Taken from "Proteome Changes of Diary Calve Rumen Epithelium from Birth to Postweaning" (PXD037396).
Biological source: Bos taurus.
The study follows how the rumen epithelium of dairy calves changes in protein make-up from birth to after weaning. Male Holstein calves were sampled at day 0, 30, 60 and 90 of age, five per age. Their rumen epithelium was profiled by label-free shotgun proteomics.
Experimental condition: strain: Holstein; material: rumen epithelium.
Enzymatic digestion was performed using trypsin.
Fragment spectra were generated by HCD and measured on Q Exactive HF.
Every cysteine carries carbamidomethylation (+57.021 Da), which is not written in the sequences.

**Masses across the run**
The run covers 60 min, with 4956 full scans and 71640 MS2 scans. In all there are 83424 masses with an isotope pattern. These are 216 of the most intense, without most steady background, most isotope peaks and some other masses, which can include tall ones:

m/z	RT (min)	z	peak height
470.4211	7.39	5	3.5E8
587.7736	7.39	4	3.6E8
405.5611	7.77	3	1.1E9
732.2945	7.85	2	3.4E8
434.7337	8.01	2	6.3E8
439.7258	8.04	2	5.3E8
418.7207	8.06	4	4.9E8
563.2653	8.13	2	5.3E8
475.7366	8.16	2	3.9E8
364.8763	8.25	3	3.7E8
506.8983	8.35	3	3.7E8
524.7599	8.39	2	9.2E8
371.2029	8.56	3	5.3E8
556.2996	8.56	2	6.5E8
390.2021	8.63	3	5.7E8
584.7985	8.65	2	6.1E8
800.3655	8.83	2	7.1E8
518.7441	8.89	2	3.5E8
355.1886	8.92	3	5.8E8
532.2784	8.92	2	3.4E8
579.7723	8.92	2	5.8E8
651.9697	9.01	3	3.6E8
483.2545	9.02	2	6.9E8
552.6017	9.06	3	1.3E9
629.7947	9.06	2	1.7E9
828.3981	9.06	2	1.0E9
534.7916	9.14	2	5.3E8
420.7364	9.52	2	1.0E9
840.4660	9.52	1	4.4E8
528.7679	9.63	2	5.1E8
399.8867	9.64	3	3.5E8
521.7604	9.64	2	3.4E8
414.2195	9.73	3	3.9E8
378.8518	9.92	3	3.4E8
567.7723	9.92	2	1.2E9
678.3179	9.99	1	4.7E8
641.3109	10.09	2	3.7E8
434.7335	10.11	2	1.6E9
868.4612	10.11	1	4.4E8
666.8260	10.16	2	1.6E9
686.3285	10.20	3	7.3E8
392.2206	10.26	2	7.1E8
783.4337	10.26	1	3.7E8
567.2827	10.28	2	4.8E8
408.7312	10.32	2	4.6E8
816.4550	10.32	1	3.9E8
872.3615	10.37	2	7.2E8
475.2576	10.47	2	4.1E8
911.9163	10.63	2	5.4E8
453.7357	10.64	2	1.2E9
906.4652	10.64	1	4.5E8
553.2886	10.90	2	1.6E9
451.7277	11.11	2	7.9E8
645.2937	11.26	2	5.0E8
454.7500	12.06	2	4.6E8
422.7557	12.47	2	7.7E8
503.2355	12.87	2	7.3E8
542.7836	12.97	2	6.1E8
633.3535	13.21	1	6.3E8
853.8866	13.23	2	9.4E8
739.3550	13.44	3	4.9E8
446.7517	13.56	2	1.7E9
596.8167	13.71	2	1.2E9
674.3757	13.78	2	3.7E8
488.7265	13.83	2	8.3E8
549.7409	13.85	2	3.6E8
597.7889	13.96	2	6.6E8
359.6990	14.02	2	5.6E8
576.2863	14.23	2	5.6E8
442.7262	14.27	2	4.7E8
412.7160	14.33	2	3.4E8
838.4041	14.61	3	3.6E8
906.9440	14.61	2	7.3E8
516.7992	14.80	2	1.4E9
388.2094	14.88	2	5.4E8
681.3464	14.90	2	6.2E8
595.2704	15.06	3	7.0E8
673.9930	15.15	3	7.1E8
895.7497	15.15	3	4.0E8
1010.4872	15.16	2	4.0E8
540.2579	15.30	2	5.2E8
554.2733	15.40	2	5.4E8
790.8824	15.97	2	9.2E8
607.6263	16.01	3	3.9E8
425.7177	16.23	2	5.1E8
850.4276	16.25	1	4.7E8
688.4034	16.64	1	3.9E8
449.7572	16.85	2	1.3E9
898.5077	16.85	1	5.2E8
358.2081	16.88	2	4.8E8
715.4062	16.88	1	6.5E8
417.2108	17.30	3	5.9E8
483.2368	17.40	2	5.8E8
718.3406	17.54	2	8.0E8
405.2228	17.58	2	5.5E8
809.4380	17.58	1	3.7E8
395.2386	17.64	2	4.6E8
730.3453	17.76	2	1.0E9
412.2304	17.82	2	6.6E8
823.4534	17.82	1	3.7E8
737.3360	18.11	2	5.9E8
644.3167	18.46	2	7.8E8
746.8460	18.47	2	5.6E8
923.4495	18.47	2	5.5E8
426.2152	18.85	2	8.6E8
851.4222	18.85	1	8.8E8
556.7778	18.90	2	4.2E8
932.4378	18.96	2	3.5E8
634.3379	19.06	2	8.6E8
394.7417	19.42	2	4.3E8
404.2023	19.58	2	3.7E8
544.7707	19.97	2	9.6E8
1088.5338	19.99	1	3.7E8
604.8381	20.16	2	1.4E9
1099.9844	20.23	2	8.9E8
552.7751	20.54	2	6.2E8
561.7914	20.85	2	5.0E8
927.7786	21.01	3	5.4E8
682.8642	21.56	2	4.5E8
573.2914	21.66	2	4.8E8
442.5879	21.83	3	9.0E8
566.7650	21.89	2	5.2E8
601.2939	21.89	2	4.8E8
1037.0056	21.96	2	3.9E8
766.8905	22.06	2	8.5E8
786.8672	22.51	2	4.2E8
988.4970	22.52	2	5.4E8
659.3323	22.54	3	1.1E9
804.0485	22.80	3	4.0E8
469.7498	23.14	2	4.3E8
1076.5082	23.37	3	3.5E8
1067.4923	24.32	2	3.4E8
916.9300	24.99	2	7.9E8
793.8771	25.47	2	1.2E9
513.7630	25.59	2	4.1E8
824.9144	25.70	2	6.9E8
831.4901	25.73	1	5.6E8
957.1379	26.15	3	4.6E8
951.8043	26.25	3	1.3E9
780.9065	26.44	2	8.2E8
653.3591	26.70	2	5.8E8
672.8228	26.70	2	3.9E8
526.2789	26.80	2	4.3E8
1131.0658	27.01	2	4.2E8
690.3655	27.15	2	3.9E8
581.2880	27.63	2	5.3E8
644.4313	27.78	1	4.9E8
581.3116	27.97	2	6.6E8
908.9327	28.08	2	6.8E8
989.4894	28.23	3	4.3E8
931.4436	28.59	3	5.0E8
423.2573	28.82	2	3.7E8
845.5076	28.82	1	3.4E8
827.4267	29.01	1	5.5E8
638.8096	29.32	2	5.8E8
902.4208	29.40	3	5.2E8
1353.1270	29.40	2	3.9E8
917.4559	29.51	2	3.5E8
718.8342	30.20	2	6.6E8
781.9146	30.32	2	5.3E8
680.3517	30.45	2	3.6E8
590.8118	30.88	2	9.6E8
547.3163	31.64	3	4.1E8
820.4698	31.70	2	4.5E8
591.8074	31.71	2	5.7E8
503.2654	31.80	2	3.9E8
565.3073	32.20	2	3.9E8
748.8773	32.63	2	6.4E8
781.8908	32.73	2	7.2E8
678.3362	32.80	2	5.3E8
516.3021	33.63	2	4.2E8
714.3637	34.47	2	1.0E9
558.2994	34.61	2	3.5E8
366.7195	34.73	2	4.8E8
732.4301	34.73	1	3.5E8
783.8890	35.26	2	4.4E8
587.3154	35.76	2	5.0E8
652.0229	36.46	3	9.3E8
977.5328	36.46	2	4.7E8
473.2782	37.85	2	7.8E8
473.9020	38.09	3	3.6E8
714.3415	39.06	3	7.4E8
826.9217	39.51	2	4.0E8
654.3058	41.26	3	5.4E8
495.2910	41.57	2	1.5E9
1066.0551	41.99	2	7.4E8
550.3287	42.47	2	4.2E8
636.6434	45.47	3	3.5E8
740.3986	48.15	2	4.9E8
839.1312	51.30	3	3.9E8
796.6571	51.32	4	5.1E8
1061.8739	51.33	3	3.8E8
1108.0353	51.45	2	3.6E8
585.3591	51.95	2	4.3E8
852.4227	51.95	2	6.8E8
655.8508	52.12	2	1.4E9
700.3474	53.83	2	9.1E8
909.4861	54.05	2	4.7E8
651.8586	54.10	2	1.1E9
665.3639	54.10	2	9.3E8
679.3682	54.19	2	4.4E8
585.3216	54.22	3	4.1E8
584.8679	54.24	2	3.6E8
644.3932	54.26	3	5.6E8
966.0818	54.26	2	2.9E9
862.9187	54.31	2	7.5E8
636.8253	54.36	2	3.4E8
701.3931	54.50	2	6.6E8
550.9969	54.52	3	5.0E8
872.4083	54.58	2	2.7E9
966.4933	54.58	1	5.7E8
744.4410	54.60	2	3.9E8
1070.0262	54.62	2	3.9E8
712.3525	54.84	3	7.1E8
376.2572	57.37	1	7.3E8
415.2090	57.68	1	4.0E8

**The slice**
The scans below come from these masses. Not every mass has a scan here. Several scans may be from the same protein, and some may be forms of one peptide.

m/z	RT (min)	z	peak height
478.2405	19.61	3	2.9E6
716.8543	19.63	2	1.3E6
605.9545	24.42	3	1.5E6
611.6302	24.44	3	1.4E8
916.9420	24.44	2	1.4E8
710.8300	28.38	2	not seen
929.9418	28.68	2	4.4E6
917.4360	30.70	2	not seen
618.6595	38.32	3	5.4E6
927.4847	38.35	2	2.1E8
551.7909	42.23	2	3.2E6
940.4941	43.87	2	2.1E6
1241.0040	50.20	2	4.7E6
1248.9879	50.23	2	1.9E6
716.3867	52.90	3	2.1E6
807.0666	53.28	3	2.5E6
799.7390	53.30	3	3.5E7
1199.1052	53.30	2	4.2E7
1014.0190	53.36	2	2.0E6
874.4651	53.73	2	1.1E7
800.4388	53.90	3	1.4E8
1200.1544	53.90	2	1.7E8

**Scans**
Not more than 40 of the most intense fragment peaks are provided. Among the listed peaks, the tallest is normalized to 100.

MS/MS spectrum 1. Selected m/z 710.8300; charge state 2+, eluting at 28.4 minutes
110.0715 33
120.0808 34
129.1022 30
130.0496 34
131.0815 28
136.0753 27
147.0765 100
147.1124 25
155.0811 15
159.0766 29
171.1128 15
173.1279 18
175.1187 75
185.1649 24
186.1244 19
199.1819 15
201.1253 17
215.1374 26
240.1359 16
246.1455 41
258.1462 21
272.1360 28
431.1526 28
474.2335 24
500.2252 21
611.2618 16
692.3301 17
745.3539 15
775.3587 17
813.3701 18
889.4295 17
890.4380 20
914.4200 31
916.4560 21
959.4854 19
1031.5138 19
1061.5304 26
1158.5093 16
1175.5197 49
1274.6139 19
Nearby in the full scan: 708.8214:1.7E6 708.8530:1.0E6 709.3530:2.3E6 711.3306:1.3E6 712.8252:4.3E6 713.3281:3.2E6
Peak identities: 110.0715 is immonium H, 120.0808 is immonium F, 130.0496 is y1-17, 131.0815 is a2, 147.0765 is y1, 159.0766 is b2, 246.1455 is y2, 500.2252 is HTFN internal, 745.3539 is y6, 813.3701 is b7, 914.4200 is b8, 1158.5093 is b10-17, 1175.5197 is b10, 1274.6139 is b11
Best candidate: SAQNFQHTFNVQ (prob. 99%)
Protein: Alpha-2-macroglobulin like 1 (A2ML1, F1MB32)

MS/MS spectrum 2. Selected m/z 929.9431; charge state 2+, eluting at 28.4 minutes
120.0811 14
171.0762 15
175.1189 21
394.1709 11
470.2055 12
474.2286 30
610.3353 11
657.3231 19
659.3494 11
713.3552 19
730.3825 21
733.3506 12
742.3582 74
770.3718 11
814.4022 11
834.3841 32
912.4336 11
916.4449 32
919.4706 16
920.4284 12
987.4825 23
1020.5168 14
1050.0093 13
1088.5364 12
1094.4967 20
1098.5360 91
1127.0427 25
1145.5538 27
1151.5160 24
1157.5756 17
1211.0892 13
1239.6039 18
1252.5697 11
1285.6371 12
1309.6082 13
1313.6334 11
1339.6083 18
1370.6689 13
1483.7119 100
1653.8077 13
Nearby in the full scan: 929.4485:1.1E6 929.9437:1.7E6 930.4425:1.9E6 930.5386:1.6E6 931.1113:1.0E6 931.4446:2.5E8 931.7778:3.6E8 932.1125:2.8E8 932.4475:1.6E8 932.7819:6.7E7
Peak identities: 120.0811 is immonium F, 175.1189 is y1, 834.3841 is b15-17(2+), 919.4706 is y8, 1020.5168 is y9, 1157.5756 is y10, 1285.6371 is y11
Best candidate: [Delta:H(2)C(2)]-SAQNFQHTFNVQAANR (prob. 30%); or anything else (prob. 70%)
Protein: Alpha-2-macroglobulin like 1 (A2ML1, F1MB32), if the peptide is right

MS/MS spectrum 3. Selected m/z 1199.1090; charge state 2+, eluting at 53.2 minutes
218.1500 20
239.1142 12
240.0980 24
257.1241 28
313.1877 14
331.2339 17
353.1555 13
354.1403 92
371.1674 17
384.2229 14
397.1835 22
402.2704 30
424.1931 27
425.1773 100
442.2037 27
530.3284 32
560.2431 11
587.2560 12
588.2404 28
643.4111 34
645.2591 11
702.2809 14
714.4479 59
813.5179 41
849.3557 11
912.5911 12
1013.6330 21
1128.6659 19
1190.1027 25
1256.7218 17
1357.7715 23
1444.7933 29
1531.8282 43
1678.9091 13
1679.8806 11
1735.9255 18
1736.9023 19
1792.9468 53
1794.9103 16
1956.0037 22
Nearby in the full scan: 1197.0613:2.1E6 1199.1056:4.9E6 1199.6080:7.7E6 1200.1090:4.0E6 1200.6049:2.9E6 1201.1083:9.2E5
Peak identities: 218.1500 is y2, 239.1142 is b2-18, 240.0980 is b2-17, 257.1241 is b2, 313.1877 is ALQ internal, 331.2339 is y3, 353.1555 is b3-18, 354.1403 is b3-17, 371.1674 is b3, 384.2229 is ALQA internal, 402.2704 is y4, 424.1931 is b4-18, 425.1773 is b4-17, 442.2037 is b4, 530.3284 is y5, 587.2560 is b5-18, 588.2404 is b5-17, 643.4111 is y6, 645.2591 is b6-17, 702.2809 is b7-17, 714.4479 is y7, 813.5179 is y8, 849.3557 is b8-17, 912.5911 is y9, 1013.6330 is y10, 1128.6659 is y11, 1190.1027 is precursor-18(2+), 1256.7218 is y12, 1357.7715 is y13, 1444.7933 is y14, 1531.8282 is y15, 1678.9091 is y16, 1735.9255 is y17, 1792.9468 is y18, 1956.0037 is y19
Best candidate: QQNAYGGFSSTQDTVVALQALAK (prob. 99%)
Protein: Alpha-2-macroglobulin like 1 (A2ML1, F1MB32)

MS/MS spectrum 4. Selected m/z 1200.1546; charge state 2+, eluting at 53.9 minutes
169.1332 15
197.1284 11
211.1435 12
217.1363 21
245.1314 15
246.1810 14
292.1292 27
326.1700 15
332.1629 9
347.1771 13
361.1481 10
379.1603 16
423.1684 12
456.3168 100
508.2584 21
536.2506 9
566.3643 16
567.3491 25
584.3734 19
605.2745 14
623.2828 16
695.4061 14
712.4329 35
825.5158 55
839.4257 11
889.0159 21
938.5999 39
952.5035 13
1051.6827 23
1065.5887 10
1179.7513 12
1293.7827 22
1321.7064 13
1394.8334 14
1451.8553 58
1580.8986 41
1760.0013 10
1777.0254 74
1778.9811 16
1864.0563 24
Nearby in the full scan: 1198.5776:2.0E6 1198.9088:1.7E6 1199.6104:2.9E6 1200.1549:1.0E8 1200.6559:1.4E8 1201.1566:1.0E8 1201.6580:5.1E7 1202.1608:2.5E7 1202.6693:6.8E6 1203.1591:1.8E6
Peak identities: 169.1332 is PV-28 internal, 197.1284 is PV internal, 211.1435 is PL internal, 217.1363 is a2, 245.1314 is b2, 246.1810 is y2, 292.1292 is SGF internal, 326.1700 is PVE internal, 332.1629 is b3, 379.1603 is SGFS internal, 456.3168 is y4, 508.2584 is a5, 536.2506 is b5, 567.3491 is y5-17, 584.3734 is y5, 605.2745 is b6-18, 623.2828 is b6, 695.4061 is y6-17, 712.4329 is y6, 825.5158 is y7, 889.0159 is y16(2+), 938.5999 is y8, 1051.6827 is y9, 1179.7513 is y10, 1293.7827 is y11, 1394.8334 is y12, 1451.8553 is y13, 1580.8986 is y14, 1760.0013 is y16-17, 1777.0254 is y16, 1864.0563 is y17
Best candidate: MLSGFSPVEGTNQLLLQQPLVK (prob. 99%)
Protein: Alpha-2-macroglobulin like 1 (A2ML1, F1MB32)

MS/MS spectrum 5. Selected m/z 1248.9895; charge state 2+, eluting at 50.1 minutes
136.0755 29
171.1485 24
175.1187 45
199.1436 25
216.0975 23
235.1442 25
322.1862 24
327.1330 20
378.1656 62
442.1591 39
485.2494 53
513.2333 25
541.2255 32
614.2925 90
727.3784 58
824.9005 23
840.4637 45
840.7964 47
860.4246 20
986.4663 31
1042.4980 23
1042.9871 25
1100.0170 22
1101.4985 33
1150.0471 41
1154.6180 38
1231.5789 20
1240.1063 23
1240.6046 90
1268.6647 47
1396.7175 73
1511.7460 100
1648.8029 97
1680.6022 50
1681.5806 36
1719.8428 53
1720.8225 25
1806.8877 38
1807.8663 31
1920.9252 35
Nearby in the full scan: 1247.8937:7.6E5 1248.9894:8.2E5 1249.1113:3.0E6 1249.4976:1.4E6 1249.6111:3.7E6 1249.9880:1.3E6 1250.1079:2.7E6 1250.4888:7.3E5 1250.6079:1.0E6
Peak identities: 136.0755 is immonium Y, 235.1442 is a2, 378.1656 is b3, 513.2333 is a4, 541.2255 is b4, 1680.6022 is y14
Best candidate: VYDYYLPDEQATIQYSDSCE with a calcium ion in place of two protons (+37.947 Da); the site is not settled (prob. 40%); or anything else (prob. 60%)
Protein: Alpha-2-macroglobulin like 1 (A2ML1, F1MB32), if the peptide is right

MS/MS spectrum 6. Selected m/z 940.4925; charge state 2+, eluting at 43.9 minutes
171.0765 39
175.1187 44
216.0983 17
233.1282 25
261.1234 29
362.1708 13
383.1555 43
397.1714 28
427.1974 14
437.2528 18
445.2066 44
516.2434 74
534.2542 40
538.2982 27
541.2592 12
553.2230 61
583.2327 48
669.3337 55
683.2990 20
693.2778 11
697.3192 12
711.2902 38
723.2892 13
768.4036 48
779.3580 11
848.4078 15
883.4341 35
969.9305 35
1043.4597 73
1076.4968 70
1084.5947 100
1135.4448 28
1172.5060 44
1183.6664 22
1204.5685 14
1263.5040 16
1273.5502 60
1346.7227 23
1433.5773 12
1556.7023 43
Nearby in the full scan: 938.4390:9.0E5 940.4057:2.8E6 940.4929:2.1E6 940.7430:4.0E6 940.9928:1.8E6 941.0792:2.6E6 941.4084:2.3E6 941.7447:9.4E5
Peak identities: 233.1282 is a2, 261.1234 is b2, 362.1708 is b3, 445.2066 is b4-18, 516.2434 is b5-18, 534.2542 is b5, 541.2592 is PSEQV internal, 697.3192 is b6, 1084.5947 is y10, 1183.6664 is y11, 1346.7227 is y12
Best candidate: [Delta:H(2)C(2)]-YATTAYVPSEQVNLAVK (prob. 40%); or anything else (prob. 60%)
Protein: Alpha-2-macroglobulin like 1 (A2ML1, F1MB32), if the peptide is right

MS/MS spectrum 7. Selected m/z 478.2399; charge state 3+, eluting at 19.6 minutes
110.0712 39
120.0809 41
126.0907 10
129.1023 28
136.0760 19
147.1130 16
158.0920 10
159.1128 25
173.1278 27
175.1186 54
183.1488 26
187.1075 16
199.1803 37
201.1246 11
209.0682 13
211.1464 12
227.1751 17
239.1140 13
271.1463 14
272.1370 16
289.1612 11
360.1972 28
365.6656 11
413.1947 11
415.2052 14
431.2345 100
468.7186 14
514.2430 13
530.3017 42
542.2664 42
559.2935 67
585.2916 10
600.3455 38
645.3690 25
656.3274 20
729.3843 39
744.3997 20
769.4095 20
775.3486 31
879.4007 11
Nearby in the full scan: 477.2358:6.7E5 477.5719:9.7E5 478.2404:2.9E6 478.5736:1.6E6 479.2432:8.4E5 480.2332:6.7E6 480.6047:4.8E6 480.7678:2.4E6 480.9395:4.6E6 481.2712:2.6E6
Peak identities: 110.0712 is immonium H, 120.0809 is immonium F, 158.0920 is y1-17, 175.1186 is y1, 239.1140 is HT internal, 272.1370 is y2-17, 289.1612 is y2, 360.1972 is y3, 413.1947 is b3, 431.2345 is y4, 514.2430 is b4, 542.2664 is y5-17, 559.2935 is y5, 775.3486 is b6
Best candidate: FQHTFNVQAANR (prob. 99%)
Protein: Alpha-2-macroglobulin like 1 (A2ML1, F1MB32)

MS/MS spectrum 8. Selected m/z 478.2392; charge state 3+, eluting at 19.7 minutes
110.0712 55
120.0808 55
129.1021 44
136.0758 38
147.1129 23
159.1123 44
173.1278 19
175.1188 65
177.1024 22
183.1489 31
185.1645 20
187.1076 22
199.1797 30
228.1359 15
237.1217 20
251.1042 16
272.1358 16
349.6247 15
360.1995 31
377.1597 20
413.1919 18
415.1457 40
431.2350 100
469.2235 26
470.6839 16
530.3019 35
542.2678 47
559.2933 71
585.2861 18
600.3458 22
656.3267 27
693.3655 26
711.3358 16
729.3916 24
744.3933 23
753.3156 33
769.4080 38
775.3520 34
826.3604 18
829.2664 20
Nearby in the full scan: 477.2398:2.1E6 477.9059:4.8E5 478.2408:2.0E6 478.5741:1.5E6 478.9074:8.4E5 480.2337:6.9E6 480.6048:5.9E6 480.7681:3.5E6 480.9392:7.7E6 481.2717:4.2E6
The same precursor as scan 7 and at about the same time. The peaks in common include scan 7's b3, b6, y1, y3, y4 and y5.
Peak identities: 110.0712 is immonium H, 120.0808 is immonium F, 175.1188 is y1, 272.1358 is y2-17, 360.1995 is y3, 413.1919 is b3, 431.2350 is y4, 542.2678 is y5-17, 559.2933 is y5, 775.3520 is b6
Best candidate: FQHTFNVQAANR (prob. 99%)
Protein: Alpha-2-macroglobulin like 1 (A2ML1, F1MB32)

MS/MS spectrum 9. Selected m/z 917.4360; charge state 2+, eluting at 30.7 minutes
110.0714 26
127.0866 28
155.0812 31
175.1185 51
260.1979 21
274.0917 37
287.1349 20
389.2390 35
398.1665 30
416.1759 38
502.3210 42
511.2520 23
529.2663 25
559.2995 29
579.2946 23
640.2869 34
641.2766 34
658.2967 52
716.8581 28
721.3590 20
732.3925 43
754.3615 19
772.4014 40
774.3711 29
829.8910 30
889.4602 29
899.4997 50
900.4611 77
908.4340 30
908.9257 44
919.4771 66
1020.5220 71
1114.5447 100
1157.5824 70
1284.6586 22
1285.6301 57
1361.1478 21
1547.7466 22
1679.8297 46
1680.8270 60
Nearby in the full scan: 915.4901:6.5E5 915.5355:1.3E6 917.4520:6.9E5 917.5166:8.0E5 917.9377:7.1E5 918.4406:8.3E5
Peak identities: 110.0714 is immonium H, 175.1185 is y1, 287.1349 is b3, 559.2995 is y5, 579.2946 is y10(2+), 716.8581 is y12(2+), 772.4014 is y7, 774.3711 is y13(2+), 829.8910 is y14-17(2+), 908.4340 is precursor-18(2+), 908.9257 is precursor-17(2+), 919.4771 is y8, 1020.5220 is y9, 1157.5824 is y10, 1285.6301 is y11, 1547.7466 is y13
Best candidate: SAQN[Deamidated]FQHTFNVQAANR (prob. 98%)
Protein: Alpha-2-macroglobulin like 1 (A2ML1, F1MB32)

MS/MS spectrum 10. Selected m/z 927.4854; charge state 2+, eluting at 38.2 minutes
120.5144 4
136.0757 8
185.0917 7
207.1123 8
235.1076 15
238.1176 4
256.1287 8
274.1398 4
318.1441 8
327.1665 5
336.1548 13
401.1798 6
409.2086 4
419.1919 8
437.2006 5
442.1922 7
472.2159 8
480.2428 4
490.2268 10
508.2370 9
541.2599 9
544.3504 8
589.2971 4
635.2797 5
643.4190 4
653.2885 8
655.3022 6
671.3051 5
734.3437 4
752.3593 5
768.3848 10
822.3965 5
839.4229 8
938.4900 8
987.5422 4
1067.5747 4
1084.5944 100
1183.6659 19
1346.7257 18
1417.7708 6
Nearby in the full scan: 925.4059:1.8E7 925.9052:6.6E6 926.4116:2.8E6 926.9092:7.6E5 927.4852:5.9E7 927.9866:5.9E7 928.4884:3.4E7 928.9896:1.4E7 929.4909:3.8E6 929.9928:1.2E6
Peak identities: 136.0757 is immonium Y, 185.0917 is PS internal, 207.1123 is a2, 235.1076 is b2, 256.1287 is ATT-18 internal, 274.1398 is ATT internal, 318.1441 is b3-18, 336.1548 is b3, 409.2086 is a4, 419.1919 is b4-18, 437.2006 is b4, 442.1922 is PSEQ internal, 480.2428 is a5, 490.2268 is b5-18, 508.2370 is b5, 541.2599 is PSEQV internal, 544.3504 is y5, 643.4190 is y6, 653.2885 is b6-18, 655.3022 is PSEQVN internal, 671.3051 is b6, 752.3593 is b7-18, 987.5422 is y9, 1067.5747 is y10-17, 1084.5944 is y10, 1183.6659 is y11, 1346.7257 is y12, 1417.7708 is y13
Best candidate: YATTAYVPSEQVNLAVK (prob. 99%)
Protein: Alpha-2-macroglobulin like 1 (A2ML1, F1MB32)

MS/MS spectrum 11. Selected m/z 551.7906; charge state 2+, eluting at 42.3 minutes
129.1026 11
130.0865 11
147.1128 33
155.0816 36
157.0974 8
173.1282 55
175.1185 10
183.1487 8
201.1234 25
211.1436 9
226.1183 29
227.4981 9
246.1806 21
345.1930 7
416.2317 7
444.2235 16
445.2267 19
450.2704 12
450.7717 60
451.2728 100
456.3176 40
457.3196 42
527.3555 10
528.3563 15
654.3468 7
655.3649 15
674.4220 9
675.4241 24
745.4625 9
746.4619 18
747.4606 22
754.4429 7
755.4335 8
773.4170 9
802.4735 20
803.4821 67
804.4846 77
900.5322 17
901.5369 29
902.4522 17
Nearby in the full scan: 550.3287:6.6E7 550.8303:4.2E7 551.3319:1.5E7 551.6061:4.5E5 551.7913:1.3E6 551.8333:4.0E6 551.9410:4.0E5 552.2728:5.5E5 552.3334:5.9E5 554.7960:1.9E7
Peak identities: 129.1026 is y1-18, 130.0865 is y1-17, 147.1128 is y1, 173.1282 is a2, 201.1234 is b2, 246.1806 is y2, 902.4522 is y8
Best candidate: SLEAFSLSVK with a sodium ion in place of a proton (+21.982 Da) (unlocalised) (prob. 40%); or anything else (prob. 60%)
Protein: Alpha-2-macroglobulin like 1 (A2ML1, F1MB32), if the peptide is right

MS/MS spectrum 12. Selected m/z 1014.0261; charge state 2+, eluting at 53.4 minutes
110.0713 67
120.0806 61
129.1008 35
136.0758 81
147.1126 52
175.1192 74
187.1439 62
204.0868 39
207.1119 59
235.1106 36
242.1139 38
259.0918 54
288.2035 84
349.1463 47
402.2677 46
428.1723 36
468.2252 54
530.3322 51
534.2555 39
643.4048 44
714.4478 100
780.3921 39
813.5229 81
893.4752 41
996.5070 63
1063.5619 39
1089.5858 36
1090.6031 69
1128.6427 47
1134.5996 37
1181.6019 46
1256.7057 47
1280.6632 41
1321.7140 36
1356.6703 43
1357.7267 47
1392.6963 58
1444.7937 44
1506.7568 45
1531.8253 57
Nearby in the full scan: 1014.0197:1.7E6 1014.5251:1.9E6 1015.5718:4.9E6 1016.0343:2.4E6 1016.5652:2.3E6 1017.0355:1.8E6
Compared with scan 3, this peptide measures about 370.17 Da lighter. Recurring here: that scan's y5, y6, y7, y8, y11, y12, y14 and y15.
Peak identities: 120.0806 is immonium F, 129.1008 is y1-18, 136.0758 is immonium Y, 147.1126 is y1, 207.1119 is a2, 235.1106 is b2, 349.1463 is b4, 402.2677 is y4, 530.3322 is y5, 643.4048 is y6, 714.4478 is y7, 813.5229 is y8, 1128.6427 is y11, 1256.7057 is y12, 1444.7937 is y14, 1531.8253 is y15
Best candidate: AYGGFSSTQDTVVALQALAK (prob. 99%)
Protein: Alpha-2-macroglobulin like 1 (A2ML1, F1MB32)

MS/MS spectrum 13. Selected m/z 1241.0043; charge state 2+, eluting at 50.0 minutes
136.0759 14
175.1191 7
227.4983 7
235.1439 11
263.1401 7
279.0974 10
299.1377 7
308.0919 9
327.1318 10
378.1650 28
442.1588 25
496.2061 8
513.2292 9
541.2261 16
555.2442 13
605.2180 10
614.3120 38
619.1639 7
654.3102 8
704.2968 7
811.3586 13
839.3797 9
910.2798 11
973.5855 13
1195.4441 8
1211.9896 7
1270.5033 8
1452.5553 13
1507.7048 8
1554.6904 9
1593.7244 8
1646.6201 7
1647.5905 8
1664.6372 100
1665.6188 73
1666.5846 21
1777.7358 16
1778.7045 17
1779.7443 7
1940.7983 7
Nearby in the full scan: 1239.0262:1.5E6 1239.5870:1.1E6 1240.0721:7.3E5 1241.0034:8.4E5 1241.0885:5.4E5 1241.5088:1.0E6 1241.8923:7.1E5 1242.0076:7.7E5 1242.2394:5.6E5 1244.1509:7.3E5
Peak identities: 136.0759 is immonium Y, 235.1439 is a2, 263.1401 is b2, 279.0974 is YD internal, 299.1377 is YY-28 internal, 308.0919 is y2, 327.1318 is YY internal, 378.1650 is b3, 442.1588 is YDY internal, 541.2261 is b4, 555.2442 is DYYL internal, 619.1639 is y5, 704.2968 is b5, 910.2798 is y7, 1195.4441 is y10, 1452.5553 is y12, 1554.6904 is b13-17, 1646.6201 is y14-18, 1647.5905 is y14-17, 1664.6372 is y14, 1777.7358 is y15, 1940.7983 is y16
Best candidate: VYDYYLPDEQATIQYSDSCE and a sodium ion in place of a proton (+21.982 Da), position not fixed by the fragments (prob. 90%)
Protein: Alpha-2-macroglobulin like 1 (A2ML1, F1MB32)

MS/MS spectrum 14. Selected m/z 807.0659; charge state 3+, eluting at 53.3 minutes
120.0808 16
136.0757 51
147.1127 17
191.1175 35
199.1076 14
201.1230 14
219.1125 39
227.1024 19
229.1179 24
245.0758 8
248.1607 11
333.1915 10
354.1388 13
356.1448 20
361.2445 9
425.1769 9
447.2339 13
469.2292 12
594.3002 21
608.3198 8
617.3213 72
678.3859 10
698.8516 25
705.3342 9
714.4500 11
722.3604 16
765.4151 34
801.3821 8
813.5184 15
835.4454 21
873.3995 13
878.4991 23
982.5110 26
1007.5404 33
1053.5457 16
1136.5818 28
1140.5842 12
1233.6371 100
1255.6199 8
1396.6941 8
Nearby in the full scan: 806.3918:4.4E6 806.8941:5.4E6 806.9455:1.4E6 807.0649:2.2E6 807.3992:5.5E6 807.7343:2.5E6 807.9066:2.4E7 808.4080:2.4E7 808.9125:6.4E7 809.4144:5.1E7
Peak identities: 120.0808 is immonium F, 136.0757 is immonium Y, 147.1127 is y1, 201.1230 is y2-17, 354.1388 is b3-17, 425.1769 is b4-17, 714.4500 is y7, 801.3821 is precursor-17(3+), 813.5184 is y8
Best candidate: QQNAYGGFSSTQDTVVALQALAK and a sodium ion in place of a proton (+21.982 Da), position not fixed by the fragments (prob. 40%); or anything else (prob. 60%)
Protein: Alpha-2-macroglobulin like 1 (A2ML1, F1MB32), if the peptide is right

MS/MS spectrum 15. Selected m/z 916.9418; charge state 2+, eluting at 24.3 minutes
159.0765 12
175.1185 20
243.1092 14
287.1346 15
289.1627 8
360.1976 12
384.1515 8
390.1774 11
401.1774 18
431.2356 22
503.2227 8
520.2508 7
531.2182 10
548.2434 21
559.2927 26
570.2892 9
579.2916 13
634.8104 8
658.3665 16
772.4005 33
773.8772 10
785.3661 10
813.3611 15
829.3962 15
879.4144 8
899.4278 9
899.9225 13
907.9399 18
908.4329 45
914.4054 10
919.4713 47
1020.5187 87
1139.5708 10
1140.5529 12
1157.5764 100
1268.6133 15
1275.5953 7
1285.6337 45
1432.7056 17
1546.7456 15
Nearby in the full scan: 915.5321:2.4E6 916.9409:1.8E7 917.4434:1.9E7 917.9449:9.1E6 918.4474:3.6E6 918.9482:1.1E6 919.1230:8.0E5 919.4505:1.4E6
Relative to scan 9, the neutral mass is about 0.99 Da lighter. Recurring here: that scan's y1, y5, y7, y8, y9, y10, y10(2+) and y11. Shifted by that mass, divided by the ion's charge: scan 9's y13 to 1546.7456, y13(2+) to 773.8772.
Peak identities: 159.0765 is b2, 175.1185 is y1, 243.1092 is QN internal, 287.1346 is b3, 289.1627 is y2, 360.1976 is y3, 384.1515 is b4-17, 390.1774 is QNF internal, 401.1774 is b4, 431.2356 is y4, 520.2508 is a5, 531.2182 is b5-17, 548.2434 is b5, 559.2927 is y5, 570.2892 is y10-18(2+), 579.2916 is y10(2+), 634.8104 is y11-17(2+), 658.3665 is y6, 772.4005 is y7, 773.8772 is y13(2+), 785.3661 is a7, 813.3611 is b7, 829.3962 is y14-17(2+), 907.9399 is precursor-18(2+), 908.4329 is precursor-17(2+), 914.4054 is b8, 919.4713 is y8, 1020.5187 is y9, 1139.5708 is y10-18, 1140.5529 is y10-17, 1157.5764 is y10, 1268.6133 is y11-17, 1285.6337 is y11, 1432.7056 is y12, 1546.7456 is y13
Best candidate: SAQNFQHTFNVQAANR (prob. 99%)
Protein: Alpha-2-macroglobulin like 1 (A2ML1, F1MB32)

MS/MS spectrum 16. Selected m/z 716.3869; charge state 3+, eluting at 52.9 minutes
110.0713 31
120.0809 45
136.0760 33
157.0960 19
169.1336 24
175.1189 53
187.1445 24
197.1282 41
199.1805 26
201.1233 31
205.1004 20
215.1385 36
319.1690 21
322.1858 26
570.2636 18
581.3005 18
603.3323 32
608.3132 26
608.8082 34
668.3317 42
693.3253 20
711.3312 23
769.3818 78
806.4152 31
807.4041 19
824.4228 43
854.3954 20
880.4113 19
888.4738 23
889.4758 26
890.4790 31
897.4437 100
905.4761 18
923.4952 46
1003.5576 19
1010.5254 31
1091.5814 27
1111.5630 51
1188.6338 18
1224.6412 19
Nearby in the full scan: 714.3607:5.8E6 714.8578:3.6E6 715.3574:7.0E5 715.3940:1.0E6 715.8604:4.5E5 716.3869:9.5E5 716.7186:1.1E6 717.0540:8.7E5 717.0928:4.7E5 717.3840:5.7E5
Peak identities: 110.0713 is immonium H, 136.0760 is immonium Y, 157.0960 is VG internal, 175.1189 is y1, 187.1445 is LT-28 internal, 197.1282 is LT-18 internal, 201.1233 is SL internal, 215.1385 is LT internal, 319.1690 is y3, 581.3005 is y5, 668.3317 is y6, 693.3253 is b7-18, 711.3312 is b7, 769.3818 is y7, 806.4152 is b8-18, 807.4041 is b8-17, 824.4228 is b8, 880.4113 is y8-17, 897.4437 is y8, 905.4761 is b9-18, 923.4952 is b9, 1010.5254 is y9, 1111.5630 is y10, 1224.6412 is y11
Best candidate: QHTSLGSLVLTIQTSYVGSR (prob. 99%)
Protein: Alpha-2-macroglobulin like 1 (A2ML1, F1MB32)

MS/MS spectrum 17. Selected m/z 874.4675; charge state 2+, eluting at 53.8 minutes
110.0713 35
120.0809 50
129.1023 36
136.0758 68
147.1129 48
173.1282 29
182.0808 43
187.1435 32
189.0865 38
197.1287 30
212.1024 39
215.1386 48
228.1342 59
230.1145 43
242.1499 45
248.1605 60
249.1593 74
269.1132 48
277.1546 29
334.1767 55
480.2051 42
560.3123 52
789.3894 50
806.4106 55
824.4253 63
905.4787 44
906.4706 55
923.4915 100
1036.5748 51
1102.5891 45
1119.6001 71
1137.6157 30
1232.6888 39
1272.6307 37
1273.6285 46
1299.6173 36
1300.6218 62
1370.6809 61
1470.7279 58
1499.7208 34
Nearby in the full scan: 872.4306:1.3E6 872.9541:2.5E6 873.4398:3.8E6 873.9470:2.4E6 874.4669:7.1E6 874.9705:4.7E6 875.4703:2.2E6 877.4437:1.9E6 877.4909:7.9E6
Relative to scan 16, the neutral mass is about 399.22 Da lighter. Shared peaks include scan 16's b8 and b9. Shifted by that mass: scan 16's y5 to 182.0808 (y1 here), y6 to 269.1132 (y2 here).
Peak identities: 110.0713 is immonium H, 136.0758 is immonium Y, 182.0808 is y1, 187.1435 is LT-28 internal, 189.0865 is TS internal, 197.1287 is LT-18 internal, 212.1024 is QT-18 internal, 215.1386 is LT internal, 230.1145 is QT internal, 242.1499 is IQ internal, 269.1132 is y2, 480.2051 is y4-18, 560.3123 is b11-18(2+), 806.4106 is b8-18, 824.4253 is b8, 905.4787 is b9-18, 906.4706 is b9-17, 923.4915 is b9, 1036.5748 is b10, 1137.6157 is b11, 1232.6888 is b12-18
Best candidate: QHTSLGSLVLTIQTSY (prob. 90%)
Protein: Alpha-2-macroglobulin like 1 (A2ML1, F1MB32)

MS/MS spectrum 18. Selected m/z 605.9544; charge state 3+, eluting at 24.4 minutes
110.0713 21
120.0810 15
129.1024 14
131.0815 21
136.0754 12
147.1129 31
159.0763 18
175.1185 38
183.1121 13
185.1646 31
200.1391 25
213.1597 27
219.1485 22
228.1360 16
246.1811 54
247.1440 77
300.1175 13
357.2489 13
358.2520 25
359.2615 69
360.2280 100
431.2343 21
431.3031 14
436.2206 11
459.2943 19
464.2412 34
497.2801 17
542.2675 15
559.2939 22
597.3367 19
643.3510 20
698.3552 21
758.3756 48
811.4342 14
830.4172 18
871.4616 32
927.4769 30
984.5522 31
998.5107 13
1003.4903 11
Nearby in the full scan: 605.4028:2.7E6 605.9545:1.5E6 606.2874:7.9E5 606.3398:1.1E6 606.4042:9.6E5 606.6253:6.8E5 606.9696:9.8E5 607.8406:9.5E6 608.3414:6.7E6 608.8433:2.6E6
Peak identities: 110.0713 is immonium H, 120.0810 is immonium F, 131.0815 is a2, 159.0763 is b2, 175.1185 is y1, 431.2343 is y4, 542.2675 is y5-17, 559.2939 is y5, 1003.4903 is y9
Best candidate: SAQNFQHTFN[Ammonia-loss]VQAANR (prob. 20%); or SAQN[Ammonia-loss]FQHTFNVQAANR (prob. 5%); or anything else (prob. 75%)
Protein: Alpha-2-macroglobulin like 1 (A2ML1, F1MB32), if the peptide is right

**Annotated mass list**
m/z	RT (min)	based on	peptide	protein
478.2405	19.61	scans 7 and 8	FQHTFNVQAANR	A2ML1
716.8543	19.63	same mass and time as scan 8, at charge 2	FQHTFNVQAANR	A2ML1
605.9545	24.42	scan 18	SAQNFQHTFN[Ammonia-loss]VQAANR (only a guess)	A2ML1, if the peptide is right
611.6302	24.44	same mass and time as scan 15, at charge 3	SAQNFQHTFNVQAANR	A2ML1
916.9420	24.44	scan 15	SAQNFQHTFNVQAANR	A2ML1
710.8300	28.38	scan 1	SAQNFQHTFNVQ	A2ML1
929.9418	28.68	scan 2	[Delta:H(2)C(2)]-SAQNFQHTFNVQAANR (only a guess)	A2ML1, if the peptide is right
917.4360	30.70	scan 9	SAQN[Deamidated]FQHTFNVQAANR	A2ML1
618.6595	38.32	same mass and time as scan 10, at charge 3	YATTAYVPSEQVNLAVK	A2ML1
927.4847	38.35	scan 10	YATTAYVPSEQVNLAVK	A2ML1
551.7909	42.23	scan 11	SLEAFSLSVK, carrying a sodium ion in place of a proton (+21.982 Da) at an undetermined site (only a guess)	A2ML1, if the peptide is right
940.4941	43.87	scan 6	[Delta:H(2)C(2)]-YATTAYVPSEQVNLAVK (only a guess)	A2ML1, if the peptide is right
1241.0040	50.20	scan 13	VYDYYLPDEQATIQYSDSCE and a sodium ion in place of a proton (+21.982 Da), position not fixed by the fragments	A2ML1
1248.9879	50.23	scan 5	VYDYYLPDEQATIQYSDSCE and a calcium ion in place of two protons (+37.947 Da), position not fixed by the fragments (only a guess)	A2ML1, if the peptide is right
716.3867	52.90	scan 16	QHTSLGSLVLTIQTSYVGSR	A2ML1
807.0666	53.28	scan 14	QQNAYGGFSSTQDTVVALQALAK plus a sodium ion in place of a proton (+21.982 Da), site not determined (only a guess)	A2ML1, if the peptide is right
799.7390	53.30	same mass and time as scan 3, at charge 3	QQNAYGGFSSTQDTVVALQALAK	A2ML1
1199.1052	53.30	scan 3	QQNAYGGFSSTQDTVVALQALAK	A2ML1
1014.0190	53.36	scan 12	AYGGFSSTQDTVVALQALAK	A2ML1
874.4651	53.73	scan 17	QHTSLGSLVLTIQTSY	A2ML1
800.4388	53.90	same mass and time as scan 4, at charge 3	MLSGFSPVEGTNQLLLQQPLVK	A2ML1
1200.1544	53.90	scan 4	MLSGFSPVEGTNQLLLQQPLVK	A2ML1

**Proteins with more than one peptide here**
- Scans 1, 3, 4, 7, 8, 9, 10, 12, 13, 15, 16 and 17: 10 peptides of Alpha-2-macroglobulin like 1 (A2ML1, F1MB32). These scans cover residues 1232-1287, 1344-1363, 1375-1396 and 1439-1458 of its 1458 residues. Scans 2, 5, 6, 11, 14 and 18 may belong here too.